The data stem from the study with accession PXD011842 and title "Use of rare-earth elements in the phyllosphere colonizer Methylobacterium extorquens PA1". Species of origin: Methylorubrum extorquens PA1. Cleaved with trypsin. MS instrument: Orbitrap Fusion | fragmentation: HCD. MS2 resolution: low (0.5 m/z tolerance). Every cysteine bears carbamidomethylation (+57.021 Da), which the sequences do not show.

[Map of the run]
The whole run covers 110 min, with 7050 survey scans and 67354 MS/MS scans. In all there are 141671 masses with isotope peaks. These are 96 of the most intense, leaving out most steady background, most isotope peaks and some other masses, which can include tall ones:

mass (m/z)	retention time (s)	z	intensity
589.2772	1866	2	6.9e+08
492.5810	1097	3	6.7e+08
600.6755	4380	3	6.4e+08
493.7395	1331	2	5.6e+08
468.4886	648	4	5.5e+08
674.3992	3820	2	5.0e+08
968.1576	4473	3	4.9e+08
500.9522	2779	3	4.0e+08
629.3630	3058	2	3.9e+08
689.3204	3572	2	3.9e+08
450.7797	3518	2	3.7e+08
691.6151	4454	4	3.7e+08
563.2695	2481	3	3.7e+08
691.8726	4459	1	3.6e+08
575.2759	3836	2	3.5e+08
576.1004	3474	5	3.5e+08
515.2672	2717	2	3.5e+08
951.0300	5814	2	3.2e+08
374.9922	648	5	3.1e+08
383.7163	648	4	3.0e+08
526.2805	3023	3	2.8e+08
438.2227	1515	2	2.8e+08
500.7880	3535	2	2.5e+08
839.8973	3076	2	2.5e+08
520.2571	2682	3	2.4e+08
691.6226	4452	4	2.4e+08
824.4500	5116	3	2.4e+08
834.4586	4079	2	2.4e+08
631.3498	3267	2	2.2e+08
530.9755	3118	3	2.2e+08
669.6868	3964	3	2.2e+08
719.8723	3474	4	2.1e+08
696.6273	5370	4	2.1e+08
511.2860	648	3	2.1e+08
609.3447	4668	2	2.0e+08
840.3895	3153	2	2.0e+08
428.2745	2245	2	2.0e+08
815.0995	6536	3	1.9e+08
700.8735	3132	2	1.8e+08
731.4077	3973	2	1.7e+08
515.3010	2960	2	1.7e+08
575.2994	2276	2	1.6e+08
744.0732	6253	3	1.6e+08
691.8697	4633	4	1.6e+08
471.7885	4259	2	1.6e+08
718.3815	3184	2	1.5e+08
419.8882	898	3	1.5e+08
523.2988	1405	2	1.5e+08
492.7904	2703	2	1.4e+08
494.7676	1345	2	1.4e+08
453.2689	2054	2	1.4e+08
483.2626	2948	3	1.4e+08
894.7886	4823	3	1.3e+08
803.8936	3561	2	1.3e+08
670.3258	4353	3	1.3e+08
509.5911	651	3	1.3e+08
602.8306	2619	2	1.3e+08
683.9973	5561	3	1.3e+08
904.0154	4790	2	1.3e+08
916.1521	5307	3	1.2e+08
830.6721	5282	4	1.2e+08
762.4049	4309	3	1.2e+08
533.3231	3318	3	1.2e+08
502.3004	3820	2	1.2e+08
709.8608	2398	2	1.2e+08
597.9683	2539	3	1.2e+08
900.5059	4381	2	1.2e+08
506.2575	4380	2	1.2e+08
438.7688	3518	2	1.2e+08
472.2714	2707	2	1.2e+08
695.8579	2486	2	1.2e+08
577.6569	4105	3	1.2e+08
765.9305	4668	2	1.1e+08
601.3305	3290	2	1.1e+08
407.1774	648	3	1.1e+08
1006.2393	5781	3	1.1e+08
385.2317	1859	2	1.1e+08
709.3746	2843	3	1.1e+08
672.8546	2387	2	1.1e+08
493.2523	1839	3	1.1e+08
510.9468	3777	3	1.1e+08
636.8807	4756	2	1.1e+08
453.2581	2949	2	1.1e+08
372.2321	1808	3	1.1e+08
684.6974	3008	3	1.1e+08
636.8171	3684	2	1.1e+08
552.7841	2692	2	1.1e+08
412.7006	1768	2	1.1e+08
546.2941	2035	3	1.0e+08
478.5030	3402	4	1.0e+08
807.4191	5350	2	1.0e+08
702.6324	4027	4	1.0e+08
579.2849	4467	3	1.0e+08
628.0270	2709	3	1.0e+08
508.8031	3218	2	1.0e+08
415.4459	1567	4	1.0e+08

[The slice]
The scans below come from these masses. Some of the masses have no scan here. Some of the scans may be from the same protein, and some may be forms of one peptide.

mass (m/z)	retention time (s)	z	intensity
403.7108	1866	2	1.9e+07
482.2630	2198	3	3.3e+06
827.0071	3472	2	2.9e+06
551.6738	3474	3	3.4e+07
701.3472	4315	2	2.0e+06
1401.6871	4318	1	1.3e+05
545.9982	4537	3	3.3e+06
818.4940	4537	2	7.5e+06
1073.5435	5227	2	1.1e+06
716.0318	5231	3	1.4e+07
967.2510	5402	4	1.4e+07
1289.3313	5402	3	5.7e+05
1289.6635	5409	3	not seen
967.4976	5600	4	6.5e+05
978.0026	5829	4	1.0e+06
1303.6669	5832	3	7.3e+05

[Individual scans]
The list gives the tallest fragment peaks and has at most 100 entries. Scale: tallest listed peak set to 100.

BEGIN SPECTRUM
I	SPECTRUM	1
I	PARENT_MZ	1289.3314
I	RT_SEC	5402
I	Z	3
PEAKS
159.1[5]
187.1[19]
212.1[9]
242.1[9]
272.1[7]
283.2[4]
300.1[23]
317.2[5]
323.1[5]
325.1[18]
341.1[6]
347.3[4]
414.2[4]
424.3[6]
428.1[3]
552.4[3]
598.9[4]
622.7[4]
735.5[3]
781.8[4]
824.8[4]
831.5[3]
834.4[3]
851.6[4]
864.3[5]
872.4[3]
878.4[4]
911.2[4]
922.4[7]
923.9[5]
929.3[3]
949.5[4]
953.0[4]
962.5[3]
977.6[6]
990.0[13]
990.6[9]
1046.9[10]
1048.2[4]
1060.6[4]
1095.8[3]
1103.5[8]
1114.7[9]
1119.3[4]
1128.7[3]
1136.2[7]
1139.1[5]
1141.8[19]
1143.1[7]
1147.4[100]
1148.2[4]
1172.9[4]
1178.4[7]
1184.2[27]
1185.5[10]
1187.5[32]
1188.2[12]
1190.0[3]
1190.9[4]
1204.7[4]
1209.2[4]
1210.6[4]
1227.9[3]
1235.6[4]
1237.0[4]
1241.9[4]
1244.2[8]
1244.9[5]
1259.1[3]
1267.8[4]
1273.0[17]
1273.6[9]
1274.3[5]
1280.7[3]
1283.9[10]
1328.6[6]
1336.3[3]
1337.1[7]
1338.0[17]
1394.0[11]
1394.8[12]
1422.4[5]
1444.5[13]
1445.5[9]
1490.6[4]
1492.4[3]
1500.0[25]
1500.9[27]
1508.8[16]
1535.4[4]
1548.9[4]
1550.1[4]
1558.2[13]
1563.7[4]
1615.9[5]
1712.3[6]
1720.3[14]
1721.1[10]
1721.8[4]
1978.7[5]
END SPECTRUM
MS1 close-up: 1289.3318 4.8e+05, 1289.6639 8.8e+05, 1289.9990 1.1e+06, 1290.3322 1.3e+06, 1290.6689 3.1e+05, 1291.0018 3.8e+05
Fragment annotation:
159.1  a2
187.1  b2
272.1  a3
300.1  b3
347.3  y3
428.1  b4
834.4  b8-NH3
851.6  b8
962.5  b9-NH3
977.6  y9
990.0  y19^2
1046.9  y20^2
1114.7  y10 or y32^3
1147.4  y33^3
1185.5  y11
1187.5  y23^2
1244.2  y24^2
1273.0  y25^2
1280.7  y12-H2O
1337.1  y26^2
1394.0  y27^2
1444.5  y28^2
1558.2  y30^2
1720.3  y33^2
Interpretation: DALQPNLVQTLEGNPALIHGGPFANIAHGCNSVIATR
Reliability: 0.99
Protein: Formate--tetrahydrofolate ligase (fhs, A9VZT0, Methylorubrum extorquens)

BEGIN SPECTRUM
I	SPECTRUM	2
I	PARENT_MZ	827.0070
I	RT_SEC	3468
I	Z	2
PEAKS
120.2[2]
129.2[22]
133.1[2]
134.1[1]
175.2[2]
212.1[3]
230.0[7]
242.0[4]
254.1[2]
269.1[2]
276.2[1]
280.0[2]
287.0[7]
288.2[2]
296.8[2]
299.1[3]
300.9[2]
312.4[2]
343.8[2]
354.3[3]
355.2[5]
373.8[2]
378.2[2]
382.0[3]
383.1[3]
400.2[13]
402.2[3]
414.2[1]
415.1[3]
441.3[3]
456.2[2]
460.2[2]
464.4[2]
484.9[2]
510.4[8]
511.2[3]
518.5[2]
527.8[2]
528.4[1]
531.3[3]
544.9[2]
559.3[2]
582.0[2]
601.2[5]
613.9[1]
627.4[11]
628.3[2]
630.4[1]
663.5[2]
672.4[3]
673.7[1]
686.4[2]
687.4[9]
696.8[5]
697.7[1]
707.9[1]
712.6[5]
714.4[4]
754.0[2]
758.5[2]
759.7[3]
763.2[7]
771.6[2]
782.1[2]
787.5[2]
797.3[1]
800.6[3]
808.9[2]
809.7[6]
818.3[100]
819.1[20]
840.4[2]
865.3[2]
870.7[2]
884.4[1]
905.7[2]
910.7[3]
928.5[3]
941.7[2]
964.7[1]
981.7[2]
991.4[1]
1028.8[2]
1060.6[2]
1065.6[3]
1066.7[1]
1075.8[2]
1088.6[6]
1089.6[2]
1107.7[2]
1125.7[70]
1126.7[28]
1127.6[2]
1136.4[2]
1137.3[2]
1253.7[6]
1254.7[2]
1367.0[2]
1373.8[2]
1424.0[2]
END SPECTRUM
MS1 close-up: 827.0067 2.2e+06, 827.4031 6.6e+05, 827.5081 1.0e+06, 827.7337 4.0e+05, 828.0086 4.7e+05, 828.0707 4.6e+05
Fragment annotation:
175.2  y1
212.1  b2-H2O
230.0  b2
287.0  b3
383.1  b4-NH3
400.2  b4
510.4  b5-H2O
559.3  y5
627.4  y12^2
672.4  y6
771.6  y7
818.3  precursor-H2O^2
870.7  y8
941.7  y9
1028.8  y10
1125.7  y11
1126.7  y11 iso1
1253.7  y12
1254.7  y12 iso1
Interpretation: QTGLKPSAVVIVATIR
Reliability: 0.99
Protein: Formate--tetrahydrofolate ligase (fhs, A9VZT0, Methylorubrum extorquens)

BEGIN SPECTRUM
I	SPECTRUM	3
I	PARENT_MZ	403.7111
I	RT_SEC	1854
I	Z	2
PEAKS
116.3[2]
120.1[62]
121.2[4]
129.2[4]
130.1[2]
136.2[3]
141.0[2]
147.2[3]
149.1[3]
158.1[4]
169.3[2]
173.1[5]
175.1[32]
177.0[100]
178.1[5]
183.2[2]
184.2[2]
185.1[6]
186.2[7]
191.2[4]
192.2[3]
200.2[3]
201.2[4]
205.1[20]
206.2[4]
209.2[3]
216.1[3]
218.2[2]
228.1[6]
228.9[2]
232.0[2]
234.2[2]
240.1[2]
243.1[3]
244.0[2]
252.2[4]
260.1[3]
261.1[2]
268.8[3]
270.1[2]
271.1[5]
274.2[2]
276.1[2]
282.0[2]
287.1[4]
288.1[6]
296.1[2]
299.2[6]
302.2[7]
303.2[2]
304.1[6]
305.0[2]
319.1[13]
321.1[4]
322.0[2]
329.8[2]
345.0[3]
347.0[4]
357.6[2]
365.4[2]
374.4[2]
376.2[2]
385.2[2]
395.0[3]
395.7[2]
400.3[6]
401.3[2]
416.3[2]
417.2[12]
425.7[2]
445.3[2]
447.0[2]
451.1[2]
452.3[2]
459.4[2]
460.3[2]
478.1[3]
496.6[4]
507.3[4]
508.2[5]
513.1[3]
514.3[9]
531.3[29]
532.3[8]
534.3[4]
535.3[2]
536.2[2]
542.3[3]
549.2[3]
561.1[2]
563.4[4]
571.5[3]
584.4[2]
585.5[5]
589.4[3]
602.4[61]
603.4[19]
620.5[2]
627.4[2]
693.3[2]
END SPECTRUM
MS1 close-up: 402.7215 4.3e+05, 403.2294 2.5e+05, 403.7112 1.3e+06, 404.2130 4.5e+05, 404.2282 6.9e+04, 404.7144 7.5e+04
Fragment annotation:
120.1  imm(F)
158.1  y1-NH3
175.1  y1
177.0  a2
205.1  b2
276.1  b3
304.1  y2
417.2  y3
514.3  y4-NH3
531.3  y4
532.3  y4 iso1
602.4  y5
603.4  y5 iso1
Interpretation: GFANLER
Reliability: 0.80
Next best: other - 0.20
Protein: Formate--tetrahydrofolate ligase (fhs, A9VZT0, Methylorubrum extorquens), if the peptide is right

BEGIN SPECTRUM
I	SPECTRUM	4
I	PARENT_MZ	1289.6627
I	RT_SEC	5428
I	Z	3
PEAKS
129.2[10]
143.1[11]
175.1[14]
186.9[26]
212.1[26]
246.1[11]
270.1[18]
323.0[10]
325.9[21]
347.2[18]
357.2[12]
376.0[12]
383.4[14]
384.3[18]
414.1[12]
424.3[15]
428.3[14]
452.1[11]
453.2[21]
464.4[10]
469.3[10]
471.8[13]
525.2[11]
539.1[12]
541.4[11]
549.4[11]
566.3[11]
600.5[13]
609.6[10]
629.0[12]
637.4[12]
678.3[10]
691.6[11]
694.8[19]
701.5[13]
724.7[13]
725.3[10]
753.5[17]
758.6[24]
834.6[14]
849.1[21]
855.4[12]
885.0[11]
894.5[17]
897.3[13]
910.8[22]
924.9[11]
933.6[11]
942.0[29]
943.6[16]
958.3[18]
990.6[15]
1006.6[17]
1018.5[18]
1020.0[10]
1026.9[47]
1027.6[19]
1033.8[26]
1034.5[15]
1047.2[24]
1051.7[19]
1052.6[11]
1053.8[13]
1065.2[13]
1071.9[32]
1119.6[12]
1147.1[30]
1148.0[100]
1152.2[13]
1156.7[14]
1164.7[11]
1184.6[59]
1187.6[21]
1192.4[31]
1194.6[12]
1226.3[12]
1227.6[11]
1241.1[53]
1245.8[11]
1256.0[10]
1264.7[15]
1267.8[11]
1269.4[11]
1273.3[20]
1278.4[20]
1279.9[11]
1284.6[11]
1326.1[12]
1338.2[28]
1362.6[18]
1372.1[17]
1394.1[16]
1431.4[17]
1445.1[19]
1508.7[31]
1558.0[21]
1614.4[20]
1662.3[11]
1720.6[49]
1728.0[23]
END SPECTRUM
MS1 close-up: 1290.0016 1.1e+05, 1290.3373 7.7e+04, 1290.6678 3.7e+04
Against scan 1, the neutral mass is about 0.99 Da heavier. The peaks in common include that scan's b2, b4, y3, y20^2, y23^2, y25^2, y27^2 and y33^2.
Fragment annotation:
175.1  y1
186.9  b2
347.2  y3
428.3  b4
525.2  b5
990.6  y19^2
1047.2  y20^2
1187.6  y23^2
1192.4  b23^2
1273.3  y25^2
1284.6  b25^2
1394.1  y27^2
1445.1  y28^2 or b28^2
1508.7  y29^2
1720.6  y33^2
Interpretation: DALQPNLVQTLEGNPALIHGGPFANIAHGCN(deam)SVIATR
Reliability: 0.55
Next best: DALQPNLVQTLEGNPALIHGGPFAN(deam)IAHGCNSVIATR - 0.25; other - 0.20
These differ only in where the modification sits.
Protein: Formate--tetrahydrofolate ligase (fhs, A9VZT0, Methylorubrum extorquens), if the peptide is right

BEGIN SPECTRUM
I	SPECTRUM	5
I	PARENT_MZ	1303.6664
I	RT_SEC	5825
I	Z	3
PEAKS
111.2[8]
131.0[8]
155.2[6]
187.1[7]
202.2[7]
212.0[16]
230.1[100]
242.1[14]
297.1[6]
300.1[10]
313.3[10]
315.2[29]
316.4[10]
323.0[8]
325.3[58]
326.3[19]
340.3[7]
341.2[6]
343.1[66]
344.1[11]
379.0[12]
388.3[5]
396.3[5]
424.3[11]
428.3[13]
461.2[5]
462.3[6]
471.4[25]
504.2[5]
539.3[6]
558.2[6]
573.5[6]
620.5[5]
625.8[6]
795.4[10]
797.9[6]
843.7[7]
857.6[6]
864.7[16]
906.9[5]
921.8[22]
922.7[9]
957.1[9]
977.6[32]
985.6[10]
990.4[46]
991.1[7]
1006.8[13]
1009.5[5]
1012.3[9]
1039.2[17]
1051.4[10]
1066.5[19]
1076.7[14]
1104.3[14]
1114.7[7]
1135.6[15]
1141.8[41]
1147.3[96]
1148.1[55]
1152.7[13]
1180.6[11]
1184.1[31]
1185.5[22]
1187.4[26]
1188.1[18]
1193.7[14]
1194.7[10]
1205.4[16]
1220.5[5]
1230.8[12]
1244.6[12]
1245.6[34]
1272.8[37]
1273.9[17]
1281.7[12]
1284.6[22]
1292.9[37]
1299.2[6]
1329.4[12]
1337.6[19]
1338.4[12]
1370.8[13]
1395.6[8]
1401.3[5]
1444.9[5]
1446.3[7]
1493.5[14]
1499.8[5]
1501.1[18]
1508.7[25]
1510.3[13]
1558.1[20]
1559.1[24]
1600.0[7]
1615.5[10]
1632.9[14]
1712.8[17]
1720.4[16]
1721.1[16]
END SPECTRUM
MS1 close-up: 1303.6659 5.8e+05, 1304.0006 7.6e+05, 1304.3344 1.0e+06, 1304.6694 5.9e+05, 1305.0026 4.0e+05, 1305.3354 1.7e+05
Fragment annotation:
131.0  a1
202.2  a2
212.0  b2-H2O
230.1  b2
315.2  a3
343.1  b3
471.4  b4
795.4  b7
921.8  y18^2
957.1  b18-H2O^2
977.6  y9
990.4  y19^2
1039.2  y30^3
1076.7  y31^3
1147.3  y33^3
1185.5  y11
1187.4  y23^2
1244.6  y24^2
1245.6  b36^3
1272.8  y25^2
1281.7  y12-NH3
1337.6  y26^2 or a12
1395.6  y13-NH3
1558.1  y30^2
1720.4  y33^2
Interpretation: (carb)-DALQPNLVQTLEGNPALIHGGPFANIAHGCNSVIATR
Reliability: 0.40
Next best: other - 0.60
Protein: Formate--tetrahydrofolate ligase (fhs, A9VZT0, Methylorubrum extorquens), if the peptide is right

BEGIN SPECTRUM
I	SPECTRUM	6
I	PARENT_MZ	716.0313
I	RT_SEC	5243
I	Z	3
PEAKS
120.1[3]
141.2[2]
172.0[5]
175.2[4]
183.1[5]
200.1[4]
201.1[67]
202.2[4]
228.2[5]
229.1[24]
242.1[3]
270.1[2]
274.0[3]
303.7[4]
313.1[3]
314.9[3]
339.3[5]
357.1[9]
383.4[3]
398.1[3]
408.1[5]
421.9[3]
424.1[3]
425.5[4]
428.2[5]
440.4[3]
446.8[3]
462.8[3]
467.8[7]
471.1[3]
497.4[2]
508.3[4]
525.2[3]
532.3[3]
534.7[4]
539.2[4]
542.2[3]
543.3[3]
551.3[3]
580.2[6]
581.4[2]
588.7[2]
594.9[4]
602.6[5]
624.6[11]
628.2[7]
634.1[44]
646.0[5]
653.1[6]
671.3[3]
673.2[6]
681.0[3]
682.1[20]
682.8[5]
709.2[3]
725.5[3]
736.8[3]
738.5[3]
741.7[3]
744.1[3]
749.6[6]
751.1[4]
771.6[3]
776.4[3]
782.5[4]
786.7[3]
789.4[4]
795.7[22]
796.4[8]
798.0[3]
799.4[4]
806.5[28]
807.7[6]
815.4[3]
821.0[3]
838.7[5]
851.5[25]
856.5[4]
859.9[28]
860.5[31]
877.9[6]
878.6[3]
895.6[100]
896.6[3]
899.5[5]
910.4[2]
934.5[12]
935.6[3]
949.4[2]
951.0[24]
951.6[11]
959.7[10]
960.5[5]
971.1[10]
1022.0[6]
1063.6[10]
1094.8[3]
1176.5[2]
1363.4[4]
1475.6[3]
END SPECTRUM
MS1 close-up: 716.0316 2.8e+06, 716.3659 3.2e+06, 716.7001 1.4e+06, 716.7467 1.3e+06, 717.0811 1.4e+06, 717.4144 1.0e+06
Fragment annotation:
120.1  imm(F)
175.2  y1
201.1  a2
229.1  b2
357.1  b3
428.2  b4
624.6  y11^2
634.1  y17-H2O^3
671.3  b6
682.1  y12^2
738.5  y13^2
789.4  y7-NH3
795.7  y14^2
806.5  y7
859.9  y15^2
895.6  y16^2
899.5  b8
934.5  y8
935.6  y8 iso1
951.0  y17-NH3^2 or y17-H2O^2
959.7  y17^2
1063.6  y9
Interpretation: DLQAENLDALEKGFANLER
Reliability: 0.99
Protein: Formate--tetrahydrofolate ligase (fhs, A9VZT0, Methylorubrum extorquens)

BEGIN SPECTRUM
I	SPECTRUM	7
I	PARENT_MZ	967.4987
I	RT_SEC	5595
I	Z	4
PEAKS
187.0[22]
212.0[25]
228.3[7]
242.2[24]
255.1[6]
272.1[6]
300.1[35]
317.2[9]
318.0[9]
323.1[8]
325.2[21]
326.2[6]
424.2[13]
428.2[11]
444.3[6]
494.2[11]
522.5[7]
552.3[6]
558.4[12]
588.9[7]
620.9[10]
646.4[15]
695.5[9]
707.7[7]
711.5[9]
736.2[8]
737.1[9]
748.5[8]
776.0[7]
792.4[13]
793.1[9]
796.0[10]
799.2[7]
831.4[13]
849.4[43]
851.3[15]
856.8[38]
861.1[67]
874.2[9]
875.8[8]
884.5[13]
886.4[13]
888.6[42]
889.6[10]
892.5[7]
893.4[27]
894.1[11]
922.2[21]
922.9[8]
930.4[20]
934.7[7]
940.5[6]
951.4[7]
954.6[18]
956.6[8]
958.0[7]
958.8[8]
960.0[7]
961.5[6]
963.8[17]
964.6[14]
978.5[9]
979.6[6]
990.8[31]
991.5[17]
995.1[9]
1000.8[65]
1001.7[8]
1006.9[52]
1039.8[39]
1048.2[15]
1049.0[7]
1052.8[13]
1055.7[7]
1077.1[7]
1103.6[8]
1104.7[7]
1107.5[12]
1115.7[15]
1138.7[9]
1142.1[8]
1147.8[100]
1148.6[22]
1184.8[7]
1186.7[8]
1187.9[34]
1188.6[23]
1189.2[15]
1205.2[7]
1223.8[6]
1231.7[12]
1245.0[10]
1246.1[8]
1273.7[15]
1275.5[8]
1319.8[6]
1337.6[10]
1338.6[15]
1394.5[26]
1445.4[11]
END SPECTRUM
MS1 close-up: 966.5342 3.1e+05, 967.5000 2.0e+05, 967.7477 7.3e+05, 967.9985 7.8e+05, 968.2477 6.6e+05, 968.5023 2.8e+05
Relative to scan 1, the neutral mass is about 0.99 Da heavier. The peaks in common include that scan's b2, b3, b4, b8, y23^2 and y26^2.
Fragment annotation:
187.0  b2
272.1  a3
300.1  b3
428.2  b4
558.4  y10^2
646.4  y6
736.2  y21^3
792.4  y23^3
849.4  y25^3
851.3  b8
922.2  y18^2
978.5  y9
990.8  y19^2
1077.1  y31^3
1115.7  y10
1186.7  y11
1187.9  y23^2
1245.0  y24^2
1337.6  y26^2
1394.5  y27^2
1445.4  b28^2
Interpretation: DALQPNLVQTLEGNPALIHGGPFANIAHGCN(deam)SVIATR
Reliability: 0.90
Protein: Formate--tetrahydrofolate ligase (fhs, A9VZT0, Methylorubrum extorquens)

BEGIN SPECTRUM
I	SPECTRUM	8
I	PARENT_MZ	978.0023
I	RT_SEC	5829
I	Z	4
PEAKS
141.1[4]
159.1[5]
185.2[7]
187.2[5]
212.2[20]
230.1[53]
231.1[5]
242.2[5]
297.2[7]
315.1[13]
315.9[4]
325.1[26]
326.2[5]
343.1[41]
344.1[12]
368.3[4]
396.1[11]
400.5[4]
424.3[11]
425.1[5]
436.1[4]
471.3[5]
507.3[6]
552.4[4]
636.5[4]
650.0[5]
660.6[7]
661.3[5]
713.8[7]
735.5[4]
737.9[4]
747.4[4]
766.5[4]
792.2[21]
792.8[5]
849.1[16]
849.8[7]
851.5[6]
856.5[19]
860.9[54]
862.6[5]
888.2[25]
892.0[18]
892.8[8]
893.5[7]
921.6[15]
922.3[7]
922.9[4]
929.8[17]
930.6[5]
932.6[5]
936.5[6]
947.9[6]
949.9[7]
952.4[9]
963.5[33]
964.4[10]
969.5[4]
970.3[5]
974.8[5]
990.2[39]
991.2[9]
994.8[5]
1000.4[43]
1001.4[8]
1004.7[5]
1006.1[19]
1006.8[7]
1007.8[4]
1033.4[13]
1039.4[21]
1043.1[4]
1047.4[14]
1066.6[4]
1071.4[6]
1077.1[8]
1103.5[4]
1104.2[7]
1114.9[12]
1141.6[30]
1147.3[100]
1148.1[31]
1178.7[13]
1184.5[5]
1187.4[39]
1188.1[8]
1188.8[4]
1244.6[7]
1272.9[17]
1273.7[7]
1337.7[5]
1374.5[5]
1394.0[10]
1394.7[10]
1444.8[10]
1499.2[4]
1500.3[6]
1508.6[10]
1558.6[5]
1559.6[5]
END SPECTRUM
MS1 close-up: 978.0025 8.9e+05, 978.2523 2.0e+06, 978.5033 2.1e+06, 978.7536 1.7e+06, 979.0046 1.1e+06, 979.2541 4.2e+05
Compared with scan 1, the neutral mass is about 43.01 Da heavier. Recurring here: that scan's y19^2, y23^2, y25^2, y27^2 and y33^3. Moved by the same mass: scan 1's b2 to 230.1, b3 to 343.1, b4 to 471.3.
Fragment annotation:
159.1  b1
212.2  b2-H2O
230.1  b2
315.1  a3
325.1  b3-H2O
343.1  b3
471.3  b4
792.2  y23^3
849.1  y25^3
892.0  y26^3
921.6  y18^2
929.8  y27^3
963.5  y28^3
990.2  y19^2
1006.1  y29^3
1114.9  y32^3
1147.3  y33^3
1187.4  y23^2
1272.9  y25^2
1394.0  y27^2
1394.7  y13-H2O or a13
1508.6  y29^2
Interpretation: (carb)-DALQPNLVQTLEGNPALIHGGPFANIAHGCNSVIATR
Reliability: 0.85
Next best: other - 0.15
Protein: Formate--tetrahydrofolate ligase (fhs, A9VZT0, Methylorubrum extorquens)

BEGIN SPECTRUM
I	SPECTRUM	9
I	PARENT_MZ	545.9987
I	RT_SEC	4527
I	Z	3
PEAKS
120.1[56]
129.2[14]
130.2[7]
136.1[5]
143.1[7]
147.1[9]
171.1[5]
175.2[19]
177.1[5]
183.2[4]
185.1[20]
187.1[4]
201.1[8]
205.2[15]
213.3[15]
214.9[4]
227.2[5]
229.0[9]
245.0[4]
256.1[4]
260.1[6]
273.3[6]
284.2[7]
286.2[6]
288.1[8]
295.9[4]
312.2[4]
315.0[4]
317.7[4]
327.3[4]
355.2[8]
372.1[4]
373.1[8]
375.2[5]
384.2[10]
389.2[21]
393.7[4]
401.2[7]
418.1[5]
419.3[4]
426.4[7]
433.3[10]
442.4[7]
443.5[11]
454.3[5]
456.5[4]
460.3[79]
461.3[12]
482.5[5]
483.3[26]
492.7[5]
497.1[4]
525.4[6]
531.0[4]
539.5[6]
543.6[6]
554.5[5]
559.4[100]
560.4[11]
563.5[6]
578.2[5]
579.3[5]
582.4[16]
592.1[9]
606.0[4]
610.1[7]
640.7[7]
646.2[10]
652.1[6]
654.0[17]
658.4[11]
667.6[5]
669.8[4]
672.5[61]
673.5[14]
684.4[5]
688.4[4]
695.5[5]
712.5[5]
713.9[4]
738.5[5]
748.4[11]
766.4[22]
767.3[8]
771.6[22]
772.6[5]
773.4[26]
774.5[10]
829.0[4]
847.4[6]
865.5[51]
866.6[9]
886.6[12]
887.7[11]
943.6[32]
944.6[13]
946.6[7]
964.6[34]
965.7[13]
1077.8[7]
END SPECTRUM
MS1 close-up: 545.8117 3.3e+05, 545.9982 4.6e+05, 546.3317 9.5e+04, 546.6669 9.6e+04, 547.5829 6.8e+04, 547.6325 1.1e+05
Against scan 2, the neutral mass is about 17.03 Da lighter. The peaks in common include that scan's y1, y5, y6 and y7.
Fragment annotation:
175.2  y1
185.1  a2
384.2  b8^2
389.2  y3
433.3  b9^2
460.3  y4
461.3  y4 iso1
483.3  b10^2 or a5
539.5  b11^2
559.4  y5
560.4  y5 iso1
563.5  y11^2
672.5  y6
673.5  y6 iso1
695.5  b7
712.5  y14^2
748.4  b8-H2O
766.4  b8
767.3  b8 iso1
771.6  y7
772.6  y7 iso1
865.5  b9
866.6  b9 iso1
964.6  b10
965.7  b10 iso1
1077.8  b11
Interpretation: (pyro)-QTGLKPSAVVIVATIR
Reliability: 0.99
Protein: Formate--tetrahydrofolate ligase (fhs, A9VZT0, Methylorubrum extorquens)

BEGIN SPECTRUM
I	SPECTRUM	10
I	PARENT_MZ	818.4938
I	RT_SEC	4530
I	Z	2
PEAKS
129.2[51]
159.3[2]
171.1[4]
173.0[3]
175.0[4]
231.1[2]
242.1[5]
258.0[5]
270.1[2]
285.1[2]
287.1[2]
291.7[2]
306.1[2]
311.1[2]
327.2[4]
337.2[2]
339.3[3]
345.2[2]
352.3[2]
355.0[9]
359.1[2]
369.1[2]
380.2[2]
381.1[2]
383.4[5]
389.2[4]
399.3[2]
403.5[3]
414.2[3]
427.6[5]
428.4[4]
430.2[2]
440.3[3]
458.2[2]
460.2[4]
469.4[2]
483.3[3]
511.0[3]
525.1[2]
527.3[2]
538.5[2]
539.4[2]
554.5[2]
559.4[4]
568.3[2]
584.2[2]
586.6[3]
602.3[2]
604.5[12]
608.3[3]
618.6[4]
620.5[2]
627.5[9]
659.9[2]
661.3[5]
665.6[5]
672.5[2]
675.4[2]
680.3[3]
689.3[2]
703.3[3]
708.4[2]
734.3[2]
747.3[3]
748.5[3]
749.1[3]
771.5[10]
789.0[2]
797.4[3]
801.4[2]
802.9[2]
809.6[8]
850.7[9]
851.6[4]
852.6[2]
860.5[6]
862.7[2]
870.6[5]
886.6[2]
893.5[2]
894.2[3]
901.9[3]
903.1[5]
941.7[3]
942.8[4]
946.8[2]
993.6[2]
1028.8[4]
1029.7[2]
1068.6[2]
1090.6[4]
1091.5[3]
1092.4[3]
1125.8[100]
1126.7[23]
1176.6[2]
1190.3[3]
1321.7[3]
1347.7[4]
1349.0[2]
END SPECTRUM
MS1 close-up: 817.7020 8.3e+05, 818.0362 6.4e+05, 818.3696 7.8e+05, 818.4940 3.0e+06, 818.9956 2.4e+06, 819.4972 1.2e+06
The same neutral mass as scan 9, at another charge and at about the same time. The peaks in common include scan 9's y1, y3, y4, y5, y6 and y7.
Fragment annotation:
175.0  y1
242.1  a3
355.0  a4
383.4  b4
389.2  y3
460.2  y4
483.3  a5
559.4  y5
608.3  b6
627.5  y12^2
672.5  y6
771.5  y7
809.6  precursor-H2O^2
870.6  y8
941.7  y9
1028.8  y10
1029.7  y10 iso1
1125.8  y11
1126.7  y11 iso1
Interpretation: (pyro)-QTGLKPSAVVIVATIR
Reliability: 0.99
Protein: Formate--tetrahydrofolate ligase (fhs, A9VZT0, Methylorubrum extorquens)

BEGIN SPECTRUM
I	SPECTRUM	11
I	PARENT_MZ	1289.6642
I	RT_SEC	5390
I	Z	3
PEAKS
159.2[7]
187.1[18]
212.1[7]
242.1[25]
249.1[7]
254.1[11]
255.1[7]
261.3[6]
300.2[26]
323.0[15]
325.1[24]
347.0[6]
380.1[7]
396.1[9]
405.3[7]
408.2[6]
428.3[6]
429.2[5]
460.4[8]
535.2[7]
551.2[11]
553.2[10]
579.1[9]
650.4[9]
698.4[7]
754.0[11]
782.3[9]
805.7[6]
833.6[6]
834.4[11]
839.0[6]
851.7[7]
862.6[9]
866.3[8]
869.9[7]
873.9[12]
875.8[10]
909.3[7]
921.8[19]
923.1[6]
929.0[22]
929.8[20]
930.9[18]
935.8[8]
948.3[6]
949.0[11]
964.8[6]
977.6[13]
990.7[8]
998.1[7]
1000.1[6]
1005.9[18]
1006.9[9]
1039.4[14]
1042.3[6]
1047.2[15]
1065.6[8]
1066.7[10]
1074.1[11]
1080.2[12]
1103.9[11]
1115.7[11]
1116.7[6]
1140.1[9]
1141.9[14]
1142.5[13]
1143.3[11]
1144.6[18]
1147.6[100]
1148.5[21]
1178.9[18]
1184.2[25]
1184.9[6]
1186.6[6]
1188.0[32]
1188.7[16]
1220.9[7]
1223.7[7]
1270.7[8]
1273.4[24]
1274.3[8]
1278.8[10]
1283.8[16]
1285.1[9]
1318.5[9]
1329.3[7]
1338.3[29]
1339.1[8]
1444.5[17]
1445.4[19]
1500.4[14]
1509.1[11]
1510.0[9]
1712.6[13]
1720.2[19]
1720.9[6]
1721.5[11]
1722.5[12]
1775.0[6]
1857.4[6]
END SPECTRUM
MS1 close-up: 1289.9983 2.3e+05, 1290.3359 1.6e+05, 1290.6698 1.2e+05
Fragment annotation:
159.2  a2
187.1  b2
300.2  b3
428.3  b4
460.4  y4
650.4  y12^2
833.6  b8-H2O
834.4  b8-NH3
851.7  b8
921.8  y18^2 or y8
990.7  y19^2
1039.4  y30^3
1047.2  y20^2
1103.9  y21^2 or b32^3
1115.7  y10
1116.7  y10 iso1
1147.6  y33^3
1186.6  y11
1188.0  y23^2
1273.4  y25^2
1283.8  precursor-H2O^3
1285.1  b25^2
1509.1  y29^2
1775.0  b17
Interpretation: DALQPNLVQTLEGNPALIHGGPFANIAHGCN(deam)SVIATR
Reliability: 0.15
Next best: DALQPNLVQTLEGNPALIHGGPFAN(deam)IAHGCNSVIATR - 0.15; other - 0.70
These differ only in where the modification sits.
Protein: Formate--tetrahydrofolate ligase (fhs, A9VZT0, Methylorubrum extorquens), if the peptide is right

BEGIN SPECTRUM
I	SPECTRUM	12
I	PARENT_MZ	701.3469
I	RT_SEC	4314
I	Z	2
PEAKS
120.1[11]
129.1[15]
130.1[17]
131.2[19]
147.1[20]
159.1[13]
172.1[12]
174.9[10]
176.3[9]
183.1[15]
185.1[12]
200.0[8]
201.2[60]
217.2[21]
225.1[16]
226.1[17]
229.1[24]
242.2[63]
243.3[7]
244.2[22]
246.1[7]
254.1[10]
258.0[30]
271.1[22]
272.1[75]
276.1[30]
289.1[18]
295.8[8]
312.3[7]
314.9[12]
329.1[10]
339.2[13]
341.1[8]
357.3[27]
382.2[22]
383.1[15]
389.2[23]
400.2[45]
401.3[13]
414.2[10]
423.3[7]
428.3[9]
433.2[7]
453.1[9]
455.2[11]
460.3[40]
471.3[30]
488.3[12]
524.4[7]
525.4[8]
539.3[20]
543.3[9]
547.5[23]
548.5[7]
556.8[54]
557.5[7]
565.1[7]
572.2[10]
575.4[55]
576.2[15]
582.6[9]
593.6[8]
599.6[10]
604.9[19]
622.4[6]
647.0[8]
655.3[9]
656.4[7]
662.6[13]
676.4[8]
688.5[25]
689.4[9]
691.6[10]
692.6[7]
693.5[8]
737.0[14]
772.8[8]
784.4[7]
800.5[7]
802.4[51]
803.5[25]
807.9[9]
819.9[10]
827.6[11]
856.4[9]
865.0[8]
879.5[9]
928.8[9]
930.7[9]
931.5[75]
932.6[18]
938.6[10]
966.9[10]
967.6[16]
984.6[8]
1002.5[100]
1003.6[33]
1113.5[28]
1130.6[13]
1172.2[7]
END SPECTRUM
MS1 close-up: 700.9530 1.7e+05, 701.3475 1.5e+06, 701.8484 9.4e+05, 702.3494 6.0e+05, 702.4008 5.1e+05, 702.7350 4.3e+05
Fragment annotation:
129.1  y1-H2O
130.1  y1-NH3
147.1  y1
159.1  b1
244.2  a2
254.1  b2-H2O
272.1  b2
276.1  y2
382.2  b3-H2O
389.2  y3
400.2  b3
401.3  b3 iso1
460.3  y4
471.3  b4
556.8  y10-H2O^2
572.2  a5
575.4  y5
576.2  y5 iso1
622.4  y11^2
784.4  y7-H2O
802.4  y7
803.5  y7 iso1
931.5  y8
932.6  y8 iso1
1002.5  y9
1003.6  y9 iso1
1113.5  y10-NH3
1130.6  y10
Interpretation: (carb)-DLQAENLDALEK
Reliability: 0.85
Next best: other - 0.15
Protein: Formate--tetrahydrofolate ligase (fhs, A9VZT0, Methylorubrum extorquens)

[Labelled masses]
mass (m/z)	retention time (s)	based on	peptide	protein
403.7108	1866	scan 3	GFANLER (uncertain)	fhs, if the peptide is right
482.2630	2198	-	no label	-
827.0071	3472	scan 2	QTGLKPSAVVIVATIR	fhs
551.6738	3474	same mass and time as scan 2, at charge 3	QTGLKPSAVVIVATIR	fhs
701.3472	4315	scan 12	(carb)-DLQAENLDALEK	fhs
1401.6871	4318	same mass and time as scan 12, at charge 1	(carb)-DLQAENLDALEK	fhs
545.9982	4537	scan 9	(pyro)-QTGLKPSAVVIVATIR	fhs
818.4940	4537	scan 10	(pyro)-QTGLKPSAVVIVATIR	fhs
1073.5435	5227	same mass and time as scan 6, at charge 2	DLQAENLDALEKGFANLER	fhs
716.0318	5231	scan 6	DLQAENLDALEKGFANLER	fhs
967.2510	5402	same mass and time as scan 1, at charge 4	DALQPNLVQTLEGNPALIHGGPFANIAHGCNSVIATR	fhs
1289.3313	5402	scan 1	DALQPNLVQTLEGNPALIHGGPFANIAHGCNSVIATR	fhs
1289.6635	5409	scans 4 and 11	DALQPNLVQTLEGNPALIHGGPFANIAHGCN(deam)SVIATR (uncertain)	fhs, if the peptide is right
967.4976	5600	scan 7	DALQPNLVQTLEGNPALIHGGPFANIAHGCN(deam)SVIATR	fhs
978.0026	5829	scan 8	(carb)-DALQPNLVQTLEGNPALIHGGPFANIAHGCNSVIATR	fhs
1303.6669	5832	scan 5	(carb)-DALQPNLVQTLEGNPALIHGGPFANIAHGCNSVIATR (only a guess)	fhs, if the peptide is right

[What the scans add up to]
- Scans 1, 2, 6, 7, 8, 9, 10 and 12: 4 peptides of Formate--tetrahydrofolate ligase (fhs, A9VZT0, Methylorubrum extorquens). These scans cover residues 250-286, 317-332 and 344-362 of its 557 residues. Scans 3, 4, 5 and 11 may belong here too.